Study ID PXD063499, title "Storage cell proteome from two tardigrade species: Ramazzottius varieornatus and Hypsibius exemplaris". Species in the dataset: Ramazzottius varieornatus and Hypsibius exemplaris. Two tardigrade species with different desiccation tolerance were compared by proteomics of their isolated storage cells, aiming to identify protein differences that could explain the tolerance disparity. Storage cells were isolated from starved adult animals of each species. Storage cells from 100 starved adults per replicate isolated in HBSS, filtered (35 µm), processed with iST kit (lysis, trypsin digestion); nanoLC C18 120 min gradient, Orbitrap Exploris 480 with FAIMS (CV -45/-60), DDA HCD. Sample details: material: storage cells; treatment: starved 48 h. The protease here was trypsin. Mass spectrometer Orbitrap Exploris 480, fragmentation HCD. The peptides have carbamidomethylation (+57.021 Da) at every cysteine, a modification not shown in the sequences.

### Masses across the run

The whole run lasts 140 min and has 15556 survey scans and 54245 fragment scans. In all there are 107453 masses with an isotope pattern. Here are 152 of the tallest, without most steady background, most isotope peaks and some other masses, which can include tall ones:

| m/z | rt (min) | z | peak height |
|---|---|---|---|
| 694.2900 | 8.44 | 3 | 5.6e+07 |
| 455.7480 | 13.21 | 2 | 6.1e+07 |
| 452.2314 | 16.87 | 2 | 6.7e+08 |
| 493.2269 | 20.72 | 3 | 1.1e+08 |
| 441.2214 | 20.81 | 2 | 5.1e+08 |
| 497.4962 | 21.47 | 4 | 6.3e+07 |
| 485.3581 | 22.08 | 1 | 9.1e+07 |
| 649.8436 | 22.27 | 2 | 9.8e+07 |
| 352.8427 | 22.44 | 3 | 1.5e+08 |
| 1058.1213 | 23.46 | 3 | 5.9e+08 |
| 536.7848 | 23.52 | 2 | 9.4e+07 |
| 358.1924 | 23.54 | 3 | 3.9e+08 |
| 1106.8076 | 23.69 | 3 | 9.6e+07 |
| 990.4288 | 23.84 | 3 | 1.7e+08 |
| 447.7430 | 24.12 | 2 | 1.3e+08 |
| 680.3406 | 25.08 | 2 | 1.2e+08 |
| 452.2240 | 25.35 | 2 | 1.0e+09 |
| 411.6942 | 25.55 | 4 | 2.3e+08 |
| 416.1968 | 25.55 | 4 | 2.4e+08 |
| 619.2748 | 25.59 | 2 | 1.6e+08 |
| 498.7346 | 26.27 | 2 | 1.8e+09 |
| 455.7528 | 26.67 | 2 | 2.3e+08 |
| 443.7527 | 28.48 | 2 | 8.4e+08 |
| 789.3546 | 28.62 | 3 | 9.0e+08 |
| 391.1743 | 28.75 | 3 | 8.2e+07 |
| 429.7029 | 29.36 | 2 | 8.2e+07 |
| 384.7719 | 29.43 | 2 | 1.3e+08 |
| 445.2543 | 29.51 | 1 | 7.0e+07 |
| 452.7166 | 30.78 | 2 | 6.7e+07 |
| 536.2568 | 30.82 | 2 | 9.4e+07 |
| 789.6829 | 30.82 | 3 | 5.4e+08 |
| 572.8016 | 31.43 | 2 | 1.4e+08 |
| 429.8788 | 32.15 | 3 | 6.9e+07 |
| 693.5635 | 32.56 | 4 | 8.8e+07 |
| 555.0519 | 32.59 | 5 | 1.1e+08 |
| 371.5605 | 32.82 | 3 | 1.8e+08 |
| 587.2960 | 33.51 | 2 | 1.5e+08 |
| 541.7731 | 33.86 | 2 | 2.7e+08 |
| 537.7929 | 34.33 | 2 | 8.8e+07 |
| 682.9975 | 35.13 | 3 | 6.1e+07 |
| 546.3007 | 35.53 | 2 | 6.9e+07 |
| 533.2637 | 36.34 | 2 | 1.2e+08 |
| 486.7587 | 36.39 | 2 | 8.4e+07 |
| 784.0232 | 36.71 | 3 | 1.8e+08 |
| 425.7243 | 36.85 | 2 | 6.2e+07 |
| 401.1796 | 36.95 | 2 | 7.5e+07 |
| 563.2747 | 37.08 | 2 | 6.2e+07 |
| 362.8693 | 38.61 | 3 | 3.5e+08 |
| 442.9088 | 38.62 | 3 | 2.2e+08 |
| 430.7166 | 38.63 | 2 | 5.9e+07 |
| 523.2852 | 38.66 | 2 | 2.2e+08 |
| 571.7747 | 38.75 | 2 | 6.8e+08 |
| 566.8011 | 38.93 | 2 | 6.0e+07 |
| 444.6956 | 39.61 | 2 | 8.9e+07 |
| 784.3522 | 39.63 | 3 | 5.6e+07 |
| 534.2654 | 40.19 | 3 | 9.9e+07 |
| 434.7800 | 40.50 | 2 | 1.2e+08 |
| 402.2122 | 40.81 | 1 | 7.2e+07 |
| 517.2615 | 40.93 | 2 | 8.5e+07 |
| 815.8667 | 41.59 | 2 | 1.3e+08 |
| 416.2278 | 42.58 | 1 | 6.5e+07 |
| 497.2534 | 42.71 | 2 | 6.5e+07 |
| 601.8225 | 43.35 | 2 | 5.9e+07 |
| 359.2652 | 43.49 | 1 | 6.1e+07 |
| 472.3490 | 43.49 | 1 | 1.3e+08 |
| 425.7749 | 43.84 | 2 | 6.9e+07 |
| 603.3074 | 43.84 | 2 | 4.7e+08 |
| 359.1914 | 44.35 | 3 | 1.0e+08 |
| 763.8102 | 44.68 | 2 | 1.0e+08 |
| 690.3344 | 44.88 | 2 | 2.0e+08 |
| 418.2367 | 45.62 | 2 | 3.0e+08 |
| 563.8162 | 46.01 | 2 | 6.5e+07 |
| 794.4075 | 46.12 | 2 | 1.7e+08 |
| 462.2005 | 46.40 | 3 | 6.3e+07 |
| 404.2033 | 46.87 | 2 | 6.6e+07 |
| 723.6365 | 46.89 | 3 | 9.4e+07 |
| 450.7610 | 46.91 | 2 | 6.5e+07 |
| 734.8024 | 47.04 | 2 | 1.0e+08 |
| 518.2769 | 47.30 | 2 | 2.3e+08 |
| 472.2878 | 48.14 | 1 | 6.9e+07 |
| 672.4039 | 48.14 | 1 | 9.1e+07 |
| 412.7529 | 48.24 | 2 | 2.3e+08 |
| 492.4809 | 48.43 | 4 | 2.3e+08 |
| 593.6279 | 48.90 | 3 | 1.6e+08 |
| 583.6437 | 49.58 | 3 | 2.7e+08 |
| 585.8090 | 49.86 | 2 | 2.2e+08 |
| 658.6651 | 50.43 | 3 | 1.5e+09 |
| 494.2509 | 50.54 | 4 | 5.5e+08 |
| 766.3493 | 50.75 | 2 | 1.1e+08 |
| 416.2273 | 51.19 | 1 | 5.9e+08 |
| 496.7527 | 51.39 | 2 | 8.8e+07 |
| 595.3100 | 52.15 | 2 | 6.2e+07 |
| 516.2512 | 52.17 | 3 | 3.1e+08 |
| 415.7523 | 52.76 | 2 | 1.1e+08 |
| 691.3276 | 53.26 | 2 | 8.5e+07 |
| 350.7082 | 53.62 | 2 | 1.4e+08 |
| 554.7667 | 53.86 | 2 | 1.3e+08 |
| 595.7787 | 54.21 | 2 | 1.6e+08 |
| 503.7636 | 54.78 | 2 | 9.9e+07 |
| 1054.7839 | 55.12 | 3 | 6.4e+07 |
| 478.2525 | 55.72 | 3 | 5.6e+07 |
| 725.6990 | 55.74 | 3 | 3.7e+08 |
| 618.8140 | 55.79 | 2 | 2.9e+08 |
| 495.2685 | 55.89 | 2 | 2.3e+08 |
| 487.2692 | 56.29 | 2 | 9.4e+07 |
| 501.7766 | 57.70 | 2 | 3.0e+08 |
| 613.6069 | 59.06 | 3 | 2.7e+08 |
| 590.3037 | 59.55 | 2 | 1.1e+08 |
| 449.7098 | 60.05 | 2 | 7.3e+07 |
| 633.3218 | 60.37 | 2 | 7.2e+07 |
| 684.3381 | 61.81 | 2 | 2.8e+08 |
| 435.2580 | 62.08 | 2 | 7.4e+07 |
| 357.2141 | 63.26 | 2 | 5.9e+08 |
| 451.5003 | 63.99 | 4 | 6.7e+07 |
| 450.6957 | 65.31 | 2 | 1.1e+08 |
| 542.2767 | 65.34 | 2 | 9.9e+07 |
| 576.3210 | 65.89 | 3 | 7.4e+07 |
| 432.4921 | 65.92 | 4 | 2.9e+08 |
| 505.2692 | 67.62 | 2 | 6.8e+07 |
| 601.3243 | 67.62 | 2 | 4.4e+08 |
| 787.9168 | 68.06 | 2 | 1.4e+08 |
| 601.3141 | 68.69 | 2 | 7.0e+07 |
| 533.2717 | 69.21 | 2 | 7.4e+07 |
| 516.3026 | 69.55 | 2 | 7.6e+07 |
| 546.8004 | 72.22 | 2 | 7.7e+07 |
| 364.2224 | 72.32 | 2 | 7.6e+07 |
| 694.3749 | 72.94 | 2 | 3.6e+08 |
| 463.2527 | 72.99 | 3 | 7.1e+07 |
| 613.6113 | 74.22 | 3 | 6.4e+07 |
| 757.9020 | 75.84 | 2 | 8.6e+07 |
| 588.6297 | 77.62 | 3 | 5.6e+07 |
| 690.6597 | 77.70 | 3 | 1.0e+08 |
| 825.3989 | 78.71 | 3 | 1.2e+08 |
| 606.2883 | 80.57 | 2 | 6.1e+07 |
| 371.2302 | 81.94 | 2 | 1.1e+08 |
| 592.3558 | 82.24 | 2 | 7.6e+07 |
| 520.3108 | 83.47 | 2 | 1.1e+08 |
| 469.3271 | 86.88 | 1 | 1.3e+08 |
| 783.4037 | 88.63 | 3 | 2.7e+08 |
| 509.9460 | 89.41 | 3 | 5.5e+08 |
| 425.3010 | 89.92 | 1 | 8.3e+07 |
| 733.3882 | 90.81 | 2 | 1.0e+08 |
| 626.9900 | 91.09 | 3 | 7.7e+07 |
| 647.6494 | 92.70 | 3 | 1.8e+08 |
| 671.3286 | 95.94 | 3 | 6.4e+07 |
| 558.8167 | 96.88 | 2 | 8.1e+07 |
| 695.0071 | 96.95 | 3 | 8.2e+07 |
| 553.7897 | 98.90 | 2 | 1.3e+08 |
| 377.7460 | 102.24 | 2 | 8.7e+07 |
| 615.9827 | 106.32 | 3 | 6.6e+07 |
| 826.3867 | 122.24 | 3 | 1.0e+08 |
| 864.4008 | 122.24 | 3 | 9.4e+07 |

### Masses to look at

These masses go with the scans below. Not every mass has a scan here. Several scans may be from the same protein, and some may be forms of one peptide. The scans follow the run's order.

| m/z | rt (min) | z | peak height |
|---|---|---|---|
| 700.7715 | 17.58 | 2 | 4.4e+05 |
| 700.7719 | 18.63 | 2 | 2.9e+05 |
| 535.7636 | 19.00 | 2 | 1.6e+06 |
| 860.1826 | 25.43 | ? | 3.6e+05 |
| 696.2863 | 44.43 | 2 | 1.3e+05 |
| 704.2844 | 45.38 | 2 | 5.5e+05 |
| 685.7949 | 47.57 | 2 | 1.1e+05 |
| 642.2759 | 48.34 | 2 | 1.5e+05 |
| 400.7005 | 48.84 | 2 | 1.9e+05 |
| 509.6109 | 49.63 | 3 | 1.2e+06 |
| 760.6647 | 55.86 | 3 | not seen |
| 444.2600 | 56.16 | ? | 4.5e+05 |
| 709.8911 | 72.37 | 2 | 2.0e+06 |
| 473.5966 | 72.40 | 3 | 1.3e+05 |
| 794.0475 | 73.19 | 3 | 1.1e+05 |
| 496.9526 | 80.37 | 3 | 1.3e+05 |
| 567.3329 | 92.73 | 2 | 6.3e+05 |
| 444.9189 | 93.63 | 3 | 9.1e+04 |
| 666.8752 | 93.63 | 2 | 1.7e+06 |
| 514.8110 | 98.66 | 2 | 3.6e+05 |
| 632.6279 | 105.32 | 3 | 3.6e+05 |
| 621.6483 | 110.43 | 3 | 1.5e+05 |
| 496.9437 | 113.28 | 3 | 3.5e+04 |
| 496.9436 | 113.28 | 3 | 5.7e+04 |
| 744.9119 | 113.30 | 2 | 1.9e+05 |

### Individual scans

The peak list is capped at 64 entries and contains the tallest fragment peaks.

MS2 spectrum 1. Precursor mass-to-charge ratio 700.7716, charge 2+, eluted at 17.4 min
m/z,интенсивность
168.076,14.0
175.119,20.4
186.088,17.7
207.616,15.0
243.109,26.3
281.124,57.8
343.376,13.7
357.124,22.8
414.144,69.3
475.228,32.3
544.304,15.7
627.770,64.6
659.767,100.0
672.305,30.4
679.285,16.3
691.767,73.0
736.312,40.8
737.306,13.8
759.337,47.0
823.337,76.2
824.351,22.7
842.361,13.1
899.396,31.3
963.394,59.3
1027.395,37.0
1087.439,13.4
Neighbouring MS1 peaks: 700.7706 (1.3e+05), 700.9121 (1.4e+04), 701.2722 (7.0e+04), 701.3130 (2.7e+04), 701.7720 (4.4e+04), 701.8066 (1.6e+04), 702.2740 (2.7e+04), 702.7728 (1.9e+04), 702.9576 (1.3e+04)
Ranked matches:
#1 QGGMGM(ox)SGGM(ox)GGADR (near certain, 99%)
Source protein: Uncharacterized protein (RvY_12593-1, A0A1D1VM12)
Identified fragments: y(9) at 823.337 | parent-H2O^2 at 691.767 | b(5)-NH3 at 414.144 | y(11)-CH4SO at 963.394 | y(9)-CH4SO at 759.337 | y(8) at 736.312 | y(11) at 1027.395 | y(5) at 475.228 | y(8)-CH4SO at 672.305 | b(3) at 243.109 | b(4)-NH3 at 357.124 | y(1) at 175.119 | b(2) at 186.088 | y(7) at 679.285 | b(2)-H2O at 168.076

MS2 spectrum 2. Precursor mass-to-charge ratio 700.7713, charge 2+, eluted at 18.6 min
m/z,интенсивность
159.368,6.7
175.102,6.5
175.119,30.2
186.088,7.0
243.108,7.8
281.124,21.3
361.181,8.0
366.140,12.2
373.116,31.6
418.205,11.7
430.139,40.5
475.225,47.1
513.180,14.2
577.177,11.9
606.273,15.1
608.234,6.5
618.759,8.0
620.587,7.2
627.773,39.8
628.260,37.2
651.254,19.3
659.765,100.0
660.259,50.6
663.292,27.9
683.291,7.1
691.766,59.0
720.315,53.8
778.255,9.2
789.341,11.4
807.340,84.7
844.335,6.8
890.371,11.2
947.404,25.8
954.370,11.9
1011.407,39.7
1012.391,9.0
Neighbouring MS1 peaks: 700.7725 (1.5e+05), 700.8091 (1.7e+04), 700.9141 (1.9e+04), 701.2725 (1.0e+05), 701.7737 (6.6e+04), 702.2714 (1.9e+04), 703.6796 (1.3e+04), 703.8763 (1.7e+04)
Same precursor as scan 1. A modification may sit on another residue here, which would move the fragments between the two sites. Shared peaks include that scan's b(2), b(3), y(1) and y(5).
Ranked matches:
#1 QGGM(ox)GM(ox)SGGMGGADR (near certain, 99%)
Source protein: Uncharacterized protein (RvY_12593-1, A0A1D1VM12)
Identified fragments: y(9) at 807.340 | parent-H2O^2 at 691.766 | y(8) at 720.315 | y(5) at 475.225 | b(5)-NH3 at 430.139 | y(11) at 1011.407 | b(4)-NH3 at 373.116 | y(1) at 175.119 | y(7) at 663.292 | y(11)-CH4SO at 947.404 | y(6) at 606.273 | b(6)-NH3 at 577.177 | y(10) at 954.370 | y(4) at 418.205 | y(9)-H2O at 789.341 | b(9)-NH3 at 778.255 | y(3) at 361.181 | b(3) at 243.108 | b(2) at 186.088 | y(13)^2 at 608.234

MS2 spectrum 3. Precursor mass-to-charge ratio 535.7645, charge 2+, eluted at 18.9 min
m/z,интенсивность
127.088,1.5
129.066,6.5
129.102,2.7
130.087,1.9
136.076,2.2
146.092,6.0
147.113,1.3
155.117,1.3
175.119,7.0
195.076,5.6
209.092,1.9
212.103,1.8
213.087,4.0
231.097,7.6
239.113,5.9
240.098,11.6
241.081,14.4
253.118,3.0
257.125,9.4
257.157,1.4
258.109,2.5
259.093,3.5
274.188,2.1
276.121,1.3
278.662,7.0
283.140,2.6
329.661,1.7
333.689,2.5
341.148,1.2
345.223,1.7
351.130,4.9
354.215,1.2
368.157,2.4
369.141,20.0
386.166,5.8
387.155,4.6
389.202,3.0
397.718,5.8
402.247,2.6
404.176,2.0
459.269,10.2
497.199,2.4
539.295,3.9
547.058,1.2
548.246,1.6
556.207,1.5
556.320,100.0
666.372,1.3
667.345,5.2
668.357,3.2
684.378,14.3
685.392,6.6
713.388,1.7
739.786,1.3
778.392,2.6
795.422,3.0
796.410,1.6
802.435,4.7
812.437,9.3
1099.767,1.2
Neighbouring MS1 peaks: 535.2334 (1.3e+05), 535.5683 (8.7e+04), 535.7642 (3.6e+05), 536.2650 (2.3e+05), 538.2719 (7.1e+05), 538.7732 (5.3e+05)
Ranked matches:
#1 EEQQPGGAVR (near certain, 99%)
Source protein: Small ribosomal subunit protein uS10 (RvY_16589-1, A0A1D1W1P9)
Identified fragments: y(6) at 556.320 | b(3)-H2O at 369.141 | b(2)-H2O at 241.081 | y(7) at 684.378 | int(EQ-H2O) at 240.098 | y(5) at 459.269 | int(QQ) at 257.125 | y(8) at 812.437 | a(2) at 231.097 | y(1) at 175.119 | y(6)^2 at 278.662 | int(GA) at 129.066 | int(EQQ) at 386.166 | b(3) at 387.155 | y(6)-NH3 at 539.295 | b(2) at 259.093 | y(4) at 402.247 | int(QPG) at 283.140 | int(EQ) at 258.109 | int(EQQ-H2O) at 368.157 | b(4)-H2O at 497.199 | y(2) at 274.188 | int(PGG) at 212.103 | y(3) at 345.223

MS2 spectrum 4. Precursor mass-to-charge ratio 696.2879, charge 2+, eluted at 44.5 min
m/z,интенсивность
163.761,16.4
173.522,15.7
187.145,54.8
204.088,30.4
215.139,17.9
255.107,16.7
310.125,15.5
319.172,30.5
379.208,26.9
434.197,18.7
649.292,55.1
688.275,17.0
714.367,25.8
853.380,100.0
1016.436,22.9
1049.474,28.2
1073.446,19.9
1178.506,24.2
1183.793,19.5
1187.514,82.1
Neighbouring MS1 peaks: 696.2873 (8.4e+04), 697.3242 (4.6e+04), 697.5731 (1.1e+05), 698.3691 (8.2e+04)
Ranked matches:
#1 GM(ox)GGGYGFSQDSGR (near certain, 99%)
Source protein: Uncharacterized protein (RvY_12593-1, A0A1D1VM12)
Identified fragments: y(8) at 853.380 | y(12) at 1187.514 | y(6) at 649.292 | y(3) at 319.172 | y(9) at 1016.436 | y(10) at 1073.446 | y(4) at 434.197 | b(4)-CH4SO at 255.107

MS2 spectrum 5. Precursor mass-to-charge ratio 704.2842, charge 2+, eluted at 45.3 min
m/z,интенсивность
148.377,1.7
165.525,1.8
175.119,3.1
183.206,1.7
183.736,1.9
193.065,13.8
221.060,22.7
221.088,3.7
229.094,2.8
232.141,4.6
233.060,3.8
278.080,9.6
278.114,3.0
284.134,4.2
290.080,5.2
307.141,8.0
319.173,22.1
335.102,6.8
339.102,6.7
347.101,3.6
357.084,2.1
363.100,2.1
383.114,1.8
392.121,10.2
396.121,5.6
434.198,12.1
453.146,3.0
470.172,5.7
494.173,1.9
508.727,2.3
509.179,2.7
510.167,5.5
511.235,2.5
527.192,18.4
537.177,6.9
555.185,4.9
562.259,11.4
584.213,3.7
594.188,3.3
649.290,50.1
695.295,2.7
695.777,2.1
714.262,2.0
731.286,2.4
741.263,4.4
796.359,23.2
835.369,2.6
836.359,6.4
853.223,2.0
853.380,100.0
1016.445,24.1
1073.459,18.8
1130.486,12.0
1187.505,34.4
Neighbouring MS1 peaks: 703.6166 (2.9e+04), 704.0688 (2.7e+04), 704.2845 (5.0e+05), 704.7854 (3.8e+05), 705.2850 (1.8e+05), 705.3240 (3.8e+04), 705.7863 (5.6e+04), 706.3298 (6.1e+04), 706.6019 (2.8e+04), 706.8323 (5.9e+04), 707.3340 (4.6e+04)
Compared with scan 4, the neutral mass is about 15.99 Da heavier. Shared peaks include that scan's y(3), y(4), y(6), y(8), y(9), y(10) and y(12).
Ranked matches:
#1 GM(diox)GGGYGFSQDSGR (very likely, 85%)
Source protein: Uncharacterized protein (RvY_12593-1, A0A1D1VM12)
Identified fragments: y(8) at 853.380 | y(6) at 649.290 | y(12) at 1187.505 | y(9) at 1016.445 | y(7) at 796.359 | b(2) at 221.060 | y(3) at 319.173 | y(10) at 1073.459 | a(6) at 527.192 | a(2) at 193.065 | y(4) at 434.198 | y(11) at 1130.486 | y(5) at 562.259 | b(5) at 392.121 | b(3) at 278.080 | b(6)-H2O at 537.177 | b(4) at 335.102 | y(8)-NH3 at 836.359 | b(6) at 555.185 | y(2) at 232.141 | b(8)-H2O at 741.263 | y(1) at 175.119 | int(GGY) at 278.114 | y(8)-H2O at 835.369 | y(9)^2 at 508.727 | parent-NH3^2 at 695.777

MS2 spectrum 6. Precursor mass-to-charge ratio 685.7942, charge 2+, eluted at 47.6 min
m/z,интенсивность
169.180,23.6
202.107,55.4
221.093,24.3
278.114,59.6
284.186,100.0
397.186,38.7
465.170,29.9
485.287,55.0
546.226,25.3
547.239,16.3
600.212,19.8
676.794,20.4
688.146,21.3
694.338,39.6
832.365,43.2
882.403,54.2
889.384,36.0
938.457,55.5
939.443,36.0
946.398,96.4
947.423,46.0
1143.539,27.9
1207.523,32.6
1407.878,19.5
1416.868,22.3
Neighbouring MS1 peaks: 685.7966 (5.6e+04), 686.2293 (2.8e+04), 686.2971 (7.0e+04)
Ranked matches:
#1 YGGFGGPNRPDM(ox)S (very likely, 95%)
Source protein: Uncharacterized protein (RvY_12593-1, A0A1D1VM12)
Identified fragments: y(9) at 946.398 | b(3) at 278.114 | y(9)-CH4SO at 882.403 | y(7) at 832.365 | y(8) at 889.384 | y(12) at 1207.523 | y(4) at 465.170 | b(2) at 221.093 | parent-H2O^2 at 676.794 | y(10)^2 at 547.239

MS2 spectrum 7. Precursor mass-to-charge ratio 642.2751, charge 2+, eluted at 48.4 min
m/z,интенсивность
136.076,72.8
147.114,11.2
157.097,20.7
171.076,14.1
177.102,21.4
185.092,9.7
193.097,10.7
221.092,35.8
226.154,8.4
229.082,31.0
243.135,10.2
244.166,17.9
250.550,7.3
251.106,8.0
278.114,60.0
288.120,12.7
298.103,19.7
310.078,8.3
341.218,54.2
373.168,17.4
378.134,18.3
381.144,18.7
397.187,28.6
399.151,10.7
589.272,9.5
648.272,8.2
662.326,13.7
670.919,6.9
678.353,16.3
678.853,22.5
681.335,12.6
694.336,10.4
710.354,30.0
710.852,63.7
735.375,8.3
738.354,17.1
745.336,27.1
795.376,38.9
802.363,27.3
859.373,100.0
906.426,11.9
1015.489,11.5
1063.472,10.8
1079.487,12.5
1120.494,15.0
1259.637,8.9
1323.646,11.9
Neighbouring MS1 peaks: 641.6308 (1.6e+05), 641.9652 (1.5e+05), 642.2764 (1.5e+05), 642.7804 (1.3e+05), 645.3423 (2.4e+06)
Compared with scan 6, this peptide measures about 87.04 Da lighter. The peaks in common include scan 6's b(2) and b(3). Moved by the same mass: that scan's y(4) to 378.134 (y(3) here), y(7) to 745.336 (y(6) here), y(8) to 802.363 (y(7) here), y(9) to 859.373 (y(8) here), y(12) to 1120.494 (y(11) here).
Ranked matches:
#1 YGGFGGPNRPDM(ox) (very likely, 95%)
Source protein: Uncharacterized protein (RvY_12593-1, A0A1D1VM12)
Identified fragments: y(8) at 859.373 | immonium Y at 136.076 | b(3) at 278.114 | y(8)-CH4SO at 795.376 | b(2) at 221.092 | y(7) at 802.363 | y(6) at 745.336 | y(3) at 378.134 | y(6)^2 at 373.168 | y(7)-CH4SO at 738.354 | y(11) at 1120.494 | y(6)-CH4SO at 681.335 | b(9) at 906.426 | y(10) at 1063.472 | a(2) at 193.097 | y(5) at 648.272

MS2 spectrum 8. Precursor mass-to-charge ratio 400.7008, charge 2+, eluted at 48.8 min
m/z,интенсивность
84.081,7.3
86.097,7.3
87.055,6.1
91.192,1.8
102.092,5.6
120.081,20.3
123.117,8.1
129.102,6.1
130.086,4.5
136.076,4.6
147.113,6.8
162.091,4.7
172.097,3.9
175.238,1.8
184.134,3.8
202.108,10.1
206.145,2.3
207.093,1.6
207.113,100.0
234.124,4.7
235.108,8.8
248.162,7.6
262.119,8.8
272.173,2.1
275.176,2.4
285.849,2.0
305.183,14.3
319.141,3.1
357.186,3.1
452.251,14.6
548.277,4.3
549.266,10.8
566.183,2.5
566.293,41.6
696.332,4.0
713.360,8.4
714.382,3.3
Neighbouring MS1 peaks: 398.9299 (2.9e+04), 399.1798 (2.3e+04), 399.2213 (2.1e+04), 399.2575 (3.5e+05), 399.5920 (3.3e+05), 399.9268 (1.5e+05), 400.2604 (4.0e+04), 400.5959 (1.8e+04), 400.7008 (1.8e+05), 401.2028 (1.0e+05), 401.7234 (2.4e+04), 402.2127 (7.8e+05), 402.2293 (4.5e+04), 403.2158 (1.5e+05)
Ranked matches:
#1 SFNFGTK (near certain, 98%)
Source protein: Vitellogenin domain-containing protein (RvY_17140, A0A1D1W139)
Identified fragments: a(2) at 207.113 | y(5) at 566.293 | immonium F at 120.081 | y(4) at 452.251 | y(3) at 305.183 | y(5)-NH3 at 549.266 | b(2) at 235.108 | int(FN) at 262.119 | y(6) at 713.360 | y(2) at 248.162 | immonium K-NH3 at 84.081 | y(1) at 147.113 | immonium N at 87.055 | y(1)-H2O at 129.102 | int(FN-CO) at 234.124 | y(1)-NH3 at 130.086 | y(5)-H2O at 548.277 | y(6)-NH3 at 696.332 | int(NFG) at 319.141 | y(6)^2 at 357.186

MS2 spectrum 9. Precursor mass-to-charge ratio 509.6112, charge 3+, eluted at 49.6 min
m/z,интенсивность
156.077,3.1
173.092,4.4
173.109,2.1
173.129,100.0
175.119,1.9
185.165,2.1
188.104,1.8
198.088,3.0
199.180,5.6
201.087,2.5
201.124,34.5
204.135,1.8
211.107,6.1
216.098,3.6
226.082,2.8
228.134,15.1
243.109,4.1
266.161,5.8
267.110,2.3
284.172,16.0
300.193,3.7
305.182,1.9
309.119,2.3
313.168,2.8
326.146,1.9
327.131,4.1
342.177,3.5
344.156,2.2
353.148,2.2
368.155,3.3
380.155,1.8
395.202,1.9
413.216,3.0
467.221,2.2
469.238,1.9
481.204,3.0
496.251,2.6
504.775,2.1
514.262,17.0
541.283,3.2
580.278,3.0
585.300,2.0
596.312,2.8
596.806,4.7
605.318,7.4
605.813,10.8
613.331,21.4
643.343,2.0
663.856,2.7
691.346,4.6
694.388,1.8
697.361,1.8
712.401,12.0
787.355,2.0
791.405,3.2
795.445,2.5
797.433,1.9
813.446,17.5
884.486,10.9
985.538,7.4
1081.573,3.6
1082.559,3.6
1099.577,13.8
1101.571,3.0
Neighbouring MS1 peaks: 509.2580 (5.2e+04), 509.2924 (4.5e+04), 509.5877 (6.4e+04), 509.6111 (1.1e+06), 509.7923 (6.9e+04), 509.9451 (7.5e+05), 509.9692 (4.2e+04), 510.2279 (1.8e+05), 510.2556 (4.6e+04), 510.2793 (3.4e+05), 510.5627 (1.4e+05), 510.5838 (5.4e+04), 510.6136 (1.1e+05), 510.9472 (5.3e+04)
Ranked matches:
#1 SLVQNTATVVTEHK (near certain, 99%)
Source protein: Vitellogenin domain-containing protein (RvY_17140, A0A1D1W139)
Identified fragments: a(2) at 173.129 | b(2) at 201.124 | y(5) at 613.331 | y(7) at 813.446 | y(4) at 514.262 | y(2) at 284.172 | int(VQ) at 228.134 | y(10) at 1099.577 | y(6) at 712.401 | y(8) at 884.486 | y(11)-NH3^2 at 605.813 | y(11)-H2O^2 at 605.318 | y(9) at 985.538 | y(2)-H2O at 266.161 | int(TA) at 173.092 | int(QN) at 243.109 | b(3) at 300.193 | y(10)-NH3 at 1082.559 | y(10)-H2O at 1081.573 | int(NT) at 216.098 | int(VQN) at 342.177 | int(TEH) at 368.155 | y(10)-H2O^2 at 541.283 | int(NT-H2O) at 198.088 | y(3) at 413.216 | y(12)^2 at 663.856 | y(4)-H2O at 496.251 | y(7)-H2O at 795.445 | int(EH) at 267.110 | int(QNT) at 344.156 | b(6) at 643.343 | int(QNT-H2O) at 326.146 | y(3)-H2O at 395.202 | y(6)-H2O at 694.388 | int(NT-CO) at 188.104

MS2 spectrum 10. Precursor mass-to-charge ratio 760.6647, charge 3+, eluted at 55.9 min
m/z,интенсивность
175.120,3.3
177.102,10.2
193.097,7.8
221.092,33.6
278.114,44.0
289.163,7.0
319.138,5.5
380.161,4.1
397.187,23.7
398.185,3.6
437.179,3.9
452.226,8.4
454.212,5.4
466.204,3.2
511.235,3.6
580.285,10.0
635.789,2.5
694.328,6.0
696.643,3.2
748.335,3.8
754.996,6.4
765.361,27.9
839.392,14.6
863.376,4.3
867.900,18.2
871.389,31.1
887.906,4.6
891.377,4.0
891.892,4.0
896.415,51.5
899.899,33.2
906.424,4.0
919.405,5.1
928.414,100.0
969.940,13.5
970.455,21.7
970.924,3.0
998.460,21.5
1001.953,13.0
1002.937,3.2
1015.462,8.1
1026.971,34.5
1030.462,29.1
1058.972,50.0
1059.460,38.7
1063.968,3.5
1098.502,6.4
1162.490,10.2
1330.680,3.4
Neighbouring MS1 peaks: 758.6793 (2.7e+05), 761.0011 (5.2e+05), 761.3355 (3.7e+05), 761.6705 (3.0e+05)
Compared with scan 6, this peptide measures about 909.40 Da heavier. The peaks in common include that scan's b(2) and b(3). Moved by the same mass, divided by the ion's charge: that scan's y(10)^2 to 1001.953 (y(18)^2 here).
Ranked matches:
#1 YGGFGGPNRPDM(ox)SYGQQYGGR (near certain, 99%)
Source protein: Uncharacterized protein (RvY_12593-1, A0A1D1VM12)
Identified fragments: y(8) at 928.414 | y(20)^2 at 1058.972 | b(3) at 278.114 | y(20)-CH4SO^2 at 1026.971 | b(2) at 221.092 | y(16)^2 at 899.899 | y(15)^2 at 871.389 | y(19)^2 at 1030.462 | y(7) at 765.361 | y(19)-CH4SO^2 at 998.460 | y(16)-CH4SO^2 at 867.900 | y(15)-CH4SO^2 at 839.392 | y(18)^2 at 1001.953 | y(10) at 1162.490 | y(5) at 580.285 | y(4) at 452.226 | y(9) at 1015.462 | a(2) at 193.097 | y(3) at 289.163 | parent-NH3^3 at 754.996 | y(10)-CH4SO at 1098.502 | int(GGFG) at 319.138 | y(17)-H2O^2 at 919.405 | y(16)-NH3^2 at 891.377 | b(9) at 906.424 | y(7)-NH3 at 748.335 | y(1) at 175.120

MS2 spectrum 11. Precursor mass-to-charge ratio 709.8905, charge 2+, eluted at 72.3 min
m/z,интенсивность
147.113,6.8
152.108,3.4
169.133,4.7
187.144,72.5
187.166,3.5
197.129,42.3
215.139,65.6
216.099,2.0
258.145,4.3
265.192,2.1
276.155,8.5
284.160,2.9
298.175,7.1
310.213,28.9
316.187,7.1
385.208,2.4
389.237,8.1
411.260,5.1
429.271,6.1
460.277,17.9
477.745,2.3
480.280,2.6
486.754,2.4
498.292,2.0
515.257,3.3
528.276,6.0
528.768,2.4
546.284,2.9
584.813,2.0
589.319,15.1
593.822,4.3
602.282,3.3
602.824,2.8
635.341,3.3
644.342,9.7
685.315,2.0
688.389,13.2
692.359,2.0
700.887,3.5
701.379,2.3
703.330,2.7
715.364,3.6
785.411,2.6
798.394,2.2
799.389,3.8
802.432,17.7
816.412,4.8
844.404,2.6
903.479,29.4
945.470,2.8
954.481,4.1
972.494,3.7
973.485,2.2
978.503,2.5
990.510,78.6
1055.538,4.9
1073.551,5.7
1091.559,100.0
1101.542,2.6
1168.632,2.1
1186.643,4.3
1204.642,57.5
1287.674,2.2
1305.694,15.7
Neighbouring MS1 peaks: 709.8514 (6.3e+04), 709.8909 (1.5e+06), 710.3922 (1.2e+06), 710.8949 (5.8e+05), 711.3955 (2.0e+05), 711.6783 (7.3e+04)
Ranked matches:
#1 ITLTSTNVEALEK (near certain, 99%)
Source protein: Small ribosomal subunit protein uS10 (RvY_16589-1, A0A1D1W1P9)
Identified fragments: y(10) at 1091.559 | y(9) at 990.510 | a(2) at 187.144 | b(2) at 215.139 | y(11) at 1204.642 | b(2)-H2O at 197.129 | y(8) at 903.479 | b(3)-H2O at 310.213 | y(4) at 460.277 | y(7) at 802.432 | y(12) at 1305.694 | y(5) at 589.319 | y(6) at 688.389 | y(12)-H2O^2 at 644.342 | y(2) at 276.155 | y(3) at 389.237 | int(TLT) at 316.187 | int(TLT-H2O) at 298.175 | y(1) at 147.113 | b(4) at 429.271 | y(10)-H2O at 1073.551 | b(4)-H2O at 411.260 | y(11)-H2O at 1186.643 | y(11)-H2O^2 at 593.822 | y(2)-H2O at 258.145 | y(9)-H2O at 972.494 | parent-H2O^2 at 700.887 | y(10)^2 at 546.284 | y(11)^2 at 602.824 | y(7)-NH3 at 785.411 | y(9)-H2O^2 at 486.754 | parent-NH3^2 at 701.379 | y(9)-NH3 at 973.485 | y(12)-H2O at 1287.674 | int(TN) at 216.099 | b(5)-H2O at 498.292

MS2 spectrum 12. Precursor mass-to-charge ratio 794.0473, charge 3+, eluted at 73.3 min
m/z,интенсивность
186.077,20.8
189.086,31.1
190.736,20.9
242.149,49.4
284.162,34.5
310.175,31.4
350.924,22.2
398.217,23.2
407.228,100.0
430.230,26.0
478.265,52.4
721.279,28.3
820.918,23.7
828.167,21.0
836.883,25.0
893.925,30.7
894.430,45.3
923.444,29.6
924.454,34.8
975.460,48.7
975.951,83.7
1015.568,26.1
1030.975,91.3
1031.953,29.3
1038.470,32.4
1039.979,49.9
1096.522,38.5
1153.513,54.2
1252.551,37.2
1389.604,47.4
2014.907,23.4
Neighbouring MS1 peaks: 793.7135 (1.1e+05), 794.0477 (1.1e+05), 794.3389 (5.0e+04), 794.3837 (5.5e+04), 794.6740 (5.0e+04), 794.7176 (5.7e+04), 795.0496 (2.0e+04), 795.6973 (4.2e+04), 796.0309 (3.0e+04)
Ranked matches:
#1 TSLQYFHLHVDDTTNEAPYK via the M+1 peak (near certain, 98%)
Source protein: Vitellogenin domain-containing protein (RvY_17140, A0A1D1W139)
Identified fragments: y(3) at 407.228 | y(17)-NH3^2 at 1030.975 | y(10) at 1153.513 | y(4) at 478.265 | int(LQ) at 242.149 | y(16)^2 at 975.460 | y(12) at 1389.604 | y(15)^2 isotope at 894.430 | y(11) at 1252.551 | y(8) isotope at 924.454 | b(3)-H2O at 284.162 | y(9) at 1038.470 | y(2) at 310.175 | b(2) at 189.086 | y(15)^2 at 893.925 | y(8) at 923.444 | b(4) at 430.230 | int(FHL) at 398.217

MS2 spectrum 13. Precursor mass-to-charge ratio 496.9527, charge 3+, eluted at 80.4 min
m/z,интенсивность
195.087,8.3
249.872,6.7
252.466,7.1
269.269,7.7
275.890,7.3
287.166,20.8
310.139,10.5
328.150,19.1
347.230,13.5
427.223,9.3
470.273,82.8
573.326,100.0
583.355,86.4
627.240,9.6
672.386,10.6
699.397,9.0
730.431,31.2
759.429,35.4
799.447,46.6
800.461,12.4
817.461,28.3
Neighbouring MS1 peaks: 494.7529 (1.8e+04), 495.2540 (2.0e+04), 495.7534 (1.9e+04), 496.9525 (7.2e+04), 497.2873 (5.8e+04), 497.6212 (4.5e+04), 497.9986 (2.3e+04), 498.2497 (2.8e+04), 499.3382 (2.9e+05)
Ranked matches:
#1 RVVDLFSVPETVK (near certain, 99%)
Source protein: Small ribosomal subunit protein uS10 (RvY_16589-1, A0A1D1W1P9)
Identified fragments: y(5) at 573.326 | b(5) at 583.355 | b(4) at 470.273 | b(7)-H2O at 799.447 | y(7) at 759.429 | b(6) at 730.431 | b(7) at 817.461 | y(5)^2 at 287.166 | int(PET) at 328.150 | y(3) at 347.230 | y(6) at 672.386 | int(PET-H2O) at 310.139 | int(VPET) at 427.223

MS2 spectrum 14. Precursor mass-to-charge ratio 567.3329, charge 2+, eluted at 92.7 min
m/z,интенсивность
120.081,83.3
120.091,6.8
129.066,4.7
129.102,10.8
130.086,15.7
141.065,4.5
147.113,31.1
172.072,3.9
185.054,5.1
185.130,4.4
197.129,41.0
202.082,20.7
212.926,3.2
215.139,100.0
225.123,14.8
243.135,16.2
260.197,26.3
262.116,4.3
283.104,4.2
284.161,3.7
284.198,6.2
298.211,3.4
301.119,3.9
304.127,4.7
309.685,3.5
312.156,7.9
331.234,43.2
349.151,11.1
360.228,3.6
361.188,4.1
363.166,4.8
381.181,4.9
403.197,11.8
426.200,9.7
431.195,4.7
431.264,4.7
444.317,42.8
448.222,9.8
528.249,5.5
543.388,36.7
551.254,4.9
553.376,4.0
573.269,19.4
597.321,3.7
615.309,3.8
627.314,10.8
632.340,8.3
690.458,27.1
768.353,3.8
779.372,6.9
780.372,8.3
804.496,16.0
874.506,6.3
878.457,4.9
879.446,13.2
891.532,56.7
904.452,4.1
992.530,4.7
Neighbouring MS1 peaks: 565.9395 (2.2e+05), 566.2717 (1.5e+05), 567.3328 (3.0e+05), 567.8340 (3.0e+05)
Ranked matches:
#1 ELSNFVIALK (near certain, 99%)
Source protein: Vitellogenin domain-containing protein (RvY_17140, A0A1D1W139)
Identified fragments: a(2) at 215.139 | immonium F at 120.081 | y(8) at 891.532 | y(3) at 331.234 | y(4) at 444.317 | y(5) at 543.388 | y(1) at 147.113 | y(6) at 690.458 | y(2) at 260.197 | int(SN) at 202.082 | b(5)-H2O at 573.269 | b(2) at 243.135 | y(7) at 804.496 | y(1)-NH3 at 130.086 | b(2)-H2O at 225.123 | int(SNF) at 349.151 | y(1)-H2O at 129.102 | int(SNFV) at 448.222 | b(4)-H2O at 426.200 | b(3)-H2O at 312.156 | y(8)-NH3 at 874.506 | int(VIA) at 284.198 | int(FVIA) at 431.264 | int(IA) at 185.130 | int(NFV) at 361.188 | int(FVI) at 360.228 | int(IAL) at 298.211

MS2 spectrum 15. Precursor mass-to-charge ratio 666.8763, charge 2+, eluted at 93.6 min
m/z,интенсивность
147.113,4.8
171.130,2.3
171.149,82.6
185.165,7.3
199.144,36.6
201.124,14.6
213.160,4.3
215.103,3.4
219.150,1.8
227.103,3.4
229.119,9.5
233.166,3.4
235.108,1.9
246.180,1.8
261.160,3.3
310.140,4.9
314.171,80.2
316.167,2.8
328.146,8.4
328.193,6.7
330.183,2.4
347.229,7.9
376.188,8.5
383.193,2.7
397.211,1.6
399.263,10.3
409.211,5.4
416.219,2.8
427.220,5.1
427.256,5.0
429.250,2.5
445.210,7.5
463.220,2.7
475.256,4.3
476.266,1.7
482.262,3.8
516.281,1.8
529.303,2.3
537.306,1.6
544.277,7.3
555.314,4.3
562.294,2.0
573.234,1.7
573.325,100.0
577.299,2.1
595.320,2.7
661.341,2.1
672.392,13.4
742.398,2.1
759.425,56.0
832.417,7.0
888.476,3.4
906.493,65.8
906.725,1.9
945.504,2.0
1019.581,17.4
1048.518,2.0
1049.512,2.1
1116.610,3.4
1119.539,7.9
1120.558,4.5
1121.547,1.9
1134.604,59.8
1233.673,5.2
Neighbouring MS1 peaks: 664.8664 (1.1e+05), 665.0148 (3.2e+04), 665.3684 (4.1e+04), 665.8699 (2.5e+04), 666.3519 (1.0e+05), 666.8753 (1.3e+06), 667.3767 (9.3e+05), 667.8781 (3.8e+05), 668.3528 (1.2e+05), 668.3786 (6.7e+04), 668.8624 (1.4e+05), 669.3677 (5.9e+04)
Compared with scan 13, the neutral mass is about 156.10 Da lighter. The peaks in common include that scan's y(3), y(5), y(6) and y(7). Moved by the same mass: that scan's b(4) to 314.171 (b(3) here), b(5) to 427.256 (b(4) here).
Ranked matches:
#1 VVDLFSVPETVK (near certain, 99%)
Source protein: Small ribosomal subunit protein uS10 (RvY_16589-1, A0A1D1W1P9)
Identified fragments: y(5) at 573.325 | a(2) at 171.149 | b(3) at 314.171 | y(8) at 906.493 | y(10) at 1134.604 | y(7) at 759.425 | b(2) at 199.144 | y(9) at 1019.581 | int(TV) at 201.124 | y(6) at 672.392 | a(4) at 399.263 | int(DL) at 229.119 | int(DLF) at 376.188 | y(3) at 347.229 | y(11) at 1233.673 | int(VPET) at 427.220 | b(4) at 427.256 | y(1) at 147.113 | y(5)-H2O at 555.314 | int(VDLF) at 475.256 | y(8)-H2O at 888.476 | int(LF-CO) at 233.166 | int(VD) at 215.103 | int(PE) at 227.103 | int(LF) at 261.160 | int(DLFS) at 463.220 | y(7)-NH3 at 742.398 | int(FS) at 235.108 | y(2) at 246.180

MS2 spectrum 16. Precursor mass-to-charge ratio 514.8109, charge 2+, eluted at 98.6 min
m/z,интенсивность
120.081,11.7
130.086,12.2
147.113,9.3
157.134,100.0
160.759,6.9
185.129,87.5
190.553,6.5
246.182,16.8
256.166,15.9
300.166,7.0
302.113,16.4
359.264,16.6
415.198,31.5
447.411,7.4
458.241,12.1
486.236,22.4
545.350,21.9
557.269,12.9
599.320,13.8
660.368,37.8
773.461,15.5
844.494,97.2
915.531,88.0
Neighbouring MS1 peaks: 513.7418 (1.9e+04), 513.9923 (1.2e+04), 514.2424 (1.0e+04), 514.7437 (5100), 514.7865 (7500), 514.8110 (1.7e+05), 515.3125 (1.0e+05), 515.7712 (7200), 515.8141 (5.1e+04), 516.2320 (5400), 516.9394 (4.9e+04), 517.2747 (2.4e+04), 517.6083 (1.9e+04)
Ranked matches:
#1 IAAIDWLVK (near certain, 99%)
Source protein: Vitellogenin domain-containing protein (RvY_17140, A0A1D1W139)
Identified fragments: a(2) at 157.134 | y(7) at 844.494 | y(8) at 915.531 | b(2) at 185.129 | y(5) at 660.368 | int(IDW) at 415.198 | int(AIDW) at 486.236 | y(4) at 545.350 | y(2) at 246.182 | y(3) at 359.264 | int(DW) at 302.113 | b(3) at 256.166 | y(6) at 773.461 | y(1)-NH3 at 130.086 | y(1) at 147.113

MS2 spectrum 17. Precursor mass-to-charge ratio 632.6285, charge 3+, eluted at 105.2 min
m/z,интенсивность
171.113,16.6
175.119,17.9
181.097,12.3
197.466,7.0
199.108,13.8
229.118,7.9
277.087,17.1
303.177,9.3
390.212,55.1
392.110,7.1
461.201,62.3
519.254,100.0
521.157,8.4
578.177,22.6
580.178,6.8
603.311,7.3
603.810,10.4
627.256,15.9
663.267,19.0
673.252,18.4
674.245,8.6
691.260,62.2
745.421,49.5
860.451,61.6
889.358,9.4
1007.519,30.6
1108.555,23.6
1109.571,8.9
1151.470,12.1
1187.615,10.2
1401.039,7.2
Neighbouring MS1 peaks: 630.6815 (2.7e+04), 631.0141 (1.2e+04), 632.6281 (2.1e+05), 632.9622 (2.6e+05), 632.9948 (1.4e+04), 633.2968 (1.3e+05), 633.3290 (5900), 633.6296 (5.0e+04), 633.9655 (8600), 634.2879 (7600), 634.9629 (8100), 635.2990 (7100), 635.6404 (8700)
Ranked matches:
#1 M(ox)EDEGLPTFDLLESQR (near certain, 99%)
Source protein: Vitellogenin domain-containing protein (RvY_17140, A0A1D1W139)
Identified fragments: y(4) at 519.254 | int(PTFD) at 461.201 | b(6) at 691.260 | y(7) at 860.451 | y(3) at 390.212 | y(6) at 745.421 | y(8) at 1007.519 | y(9) at 1108.555 | b(5) at 578.177 | a(6) at 663.267 | b(6)-H2O at 673.252 | y(1) at 175.119 | b(2) at 277.087 | int(GL) at 171.113 | int(PT) at 199.108 | int(PT-H2O) at 181.097 | b(10) at 1151.470 | y(10)^2 isotope at 603.810 | y(10)-H2O at 1187.615 | b(8) at 889.358 | y(2) at 303.177 | b(4) at 521.157 | int(DL) at 229.118 | y(10)^2 at 603.311 | b(3) at 392.110

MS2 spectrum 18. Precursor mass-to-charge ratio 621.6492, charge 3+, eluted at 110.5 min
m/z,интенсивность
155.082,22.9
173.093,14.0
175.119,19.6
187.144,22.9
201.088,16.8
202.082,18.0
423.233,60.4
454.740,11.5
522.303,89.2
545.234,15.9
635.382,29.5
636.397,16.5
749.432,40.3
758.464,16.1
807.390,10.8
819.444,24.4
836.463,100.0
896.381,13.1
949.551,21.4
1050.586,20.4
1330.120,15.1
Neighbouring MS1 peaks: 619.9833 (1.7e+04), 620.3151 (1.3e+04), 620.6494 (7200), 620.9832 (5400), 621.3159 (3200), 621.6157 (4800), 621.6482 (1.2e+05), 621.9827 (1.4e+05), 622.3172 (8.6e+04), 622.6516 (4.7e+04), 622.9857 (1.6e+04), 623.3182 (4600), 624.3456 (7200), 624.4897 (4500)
Ranked matches:
#1 EASFQSYTISNLVTFR (near certain, 99%)
Source protein: Vitellogenin domain-containing protein (RvY_17140, A0A1D1W139)
Identified fragments: y(7) at 836.463 | y(4) at 522.303 | y(3) at 423.233 | y(6) at 749.432 | y(5) at 635.382 | y(7)-NH3 at 819.444 | y(8) at 949.551 | y(9) at 1050.586 | y(1) at 175.119 | int(SN) at 202.082 | b(2) at 201.088 | b(5)-H2O at 545.234 | a(2) at 173.093 | b(8)-H2O at 896.381

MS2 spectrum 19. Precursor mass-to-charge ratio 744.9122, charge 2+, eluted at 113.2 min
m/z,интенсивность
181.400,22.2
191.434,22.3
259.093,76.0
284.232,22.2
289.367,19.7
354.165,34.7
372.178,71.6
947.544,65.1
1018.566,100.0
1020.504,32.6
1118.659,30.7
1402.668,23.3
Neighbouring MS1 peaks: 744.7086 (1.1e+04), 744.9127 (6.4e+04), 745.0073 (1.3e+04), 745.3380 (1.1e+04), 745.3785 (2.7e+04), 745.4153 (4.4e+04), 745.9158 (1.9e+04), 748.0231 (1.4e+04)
Ranked matches:
#1 EELVAALTDSLSLK (very likely, 90%)
Source protein: Vitellogenin domain-containing protein (RvY_17140, A0A1D1W139)
Identified fragments: y(10) at 1018.566 | b(2) at 259.093 | b(3) at 372.178 | y(9) at 947.544 | b(3)-H2O at 354.165

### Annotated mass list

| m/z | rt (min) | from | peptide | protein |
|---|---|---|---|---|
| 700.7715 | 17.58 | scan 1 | QGGMGM(ox)SGGM(ox)GGADR | Uncharacterized protein (A0A1D1VM12) |
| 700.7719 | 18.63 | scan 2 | QGGM(ox)GM(ox)SGGMGGADR | Uncharacterized protein (A0A1D1VM12) |
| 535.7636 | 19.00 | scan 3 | EEQQPGGAVR | Small ribosomal subunit protein uS10 (A0A1D1W1P9) |
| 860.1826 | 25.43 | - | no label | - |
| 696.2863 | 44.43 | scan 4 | GM(ox)GGGYGFSQDSGR | Uncharacterized protein (A0A1D1VM12) |
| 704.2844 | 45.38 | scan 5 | GM(diox)GGGYGFSQDSGR | Uncharacterized protein (A0A1D1VM12) |
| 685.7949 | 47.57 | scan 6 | YGGFGGPNRPDM(ox)S | Uncharacterized protein (A0A1D1VM12) |
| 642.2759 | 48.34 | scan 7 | YGGFGGPNRPDM(ox) | Uncharacterized protein (A0A1D1VM12) |
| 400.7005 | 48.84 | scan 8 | SFNFGTK | Vitellogenin domain-containing protein (A0A1D1W139) |
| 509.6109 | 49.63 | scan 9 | SLVQNTATVVTEHK | Vitellogenin domain-containing protein (A0A1D1W139) |
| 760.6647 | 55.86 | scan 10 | YGGFGGPNRPDM(ox)SYGQQYGGR | Uncharacterized protein (A0A1D1VM12) |
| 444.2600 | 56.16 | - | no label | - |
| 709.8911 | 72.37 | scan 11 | ITLTSTNVEALEK | Small ribosomal subunit protein uS10 (A0A1D1W1P9) |
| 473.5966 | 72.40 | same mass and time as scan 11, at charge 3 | ITLTSTNVEALEK | Small ribosomal subunit protein uS10 (A0A1D1W1P9) |
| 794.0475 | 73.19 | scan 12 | TSLQYFHLHVDDTTNEAPYK via the M+1 peak | Vitellogenin domain-containing protein (A0A1D1W139) |
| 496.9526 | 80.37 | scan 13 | RVVDLFSVPETVK | Small ribosomal subunit protein uS10 (A0A1D1W1P9) |
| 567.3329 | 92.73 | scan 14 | ELSNFVIALK | Vitellogenin domain-containing protein (A0A1D1W139) |
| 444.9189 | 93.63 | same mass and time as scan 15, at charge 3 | VVDLFSVPETVK | Small ribosomal subunit protein uS10 (A0A1D1W1P9) |
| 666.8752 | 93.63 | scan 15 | VVDLFSVPETVK | Small ribosomal subunit protein uS10 (A0A1D1W1P9) |
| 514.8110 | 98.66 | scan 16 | IAAIDWLVK | Vitellogenin domain-containing protein (A0A1D1W139) |
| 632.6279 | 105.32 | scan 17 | M(ox)EDEGLPTFDLLESQR | Vitellogenin domain-containing protein (A0A1D1W139) |
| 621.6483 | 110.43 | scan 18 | EASFQSYTISNLVTFR | Vitellogenin domain-containing protein (A0A1D1W139) |
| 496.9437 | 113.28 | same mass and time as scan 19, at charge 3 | EELVAALTDSLSLK | Vitellogenin domain-containing protein (A0A1D1W139) |
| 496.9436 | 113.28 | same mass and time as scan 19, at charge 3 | EELVAALTDSLSLK | Vitellogenin domain-containing protein (A0A1D1W139) |
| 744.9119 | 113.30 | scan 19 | EELVAALTDSLSLK | Vitellogenin domain-containing protein (A0A1D1W139) |

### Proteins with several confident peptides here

- Scans 1, 2, 4, 5, 6, 7 and 10: 5 peptides of Uncharacterized protein (RvY_12593-1, A0A1D1VM12). These scans cover residues 291-340 of its 344 residues.
- Scans 3, 11, 13 and 15: 4 peptides of Small ribosomal subunit protein uS10 (RvY_16589-1, A0A1D1W1P9). These scans cover residues 15-24, 28-40 and 93-105 of its 123 residues.
- Scans 8, 9, 12, 14, 16, 17, 18 and 19: 8 peptides of Vitellogenin domain-containing protein (RvY_17140, A0A1D1W139). These scans cover residues 87-102, 134-153, 195-204, 308-323, 372-385, 596-604, 839-852 and 931-937 of its 945 residues.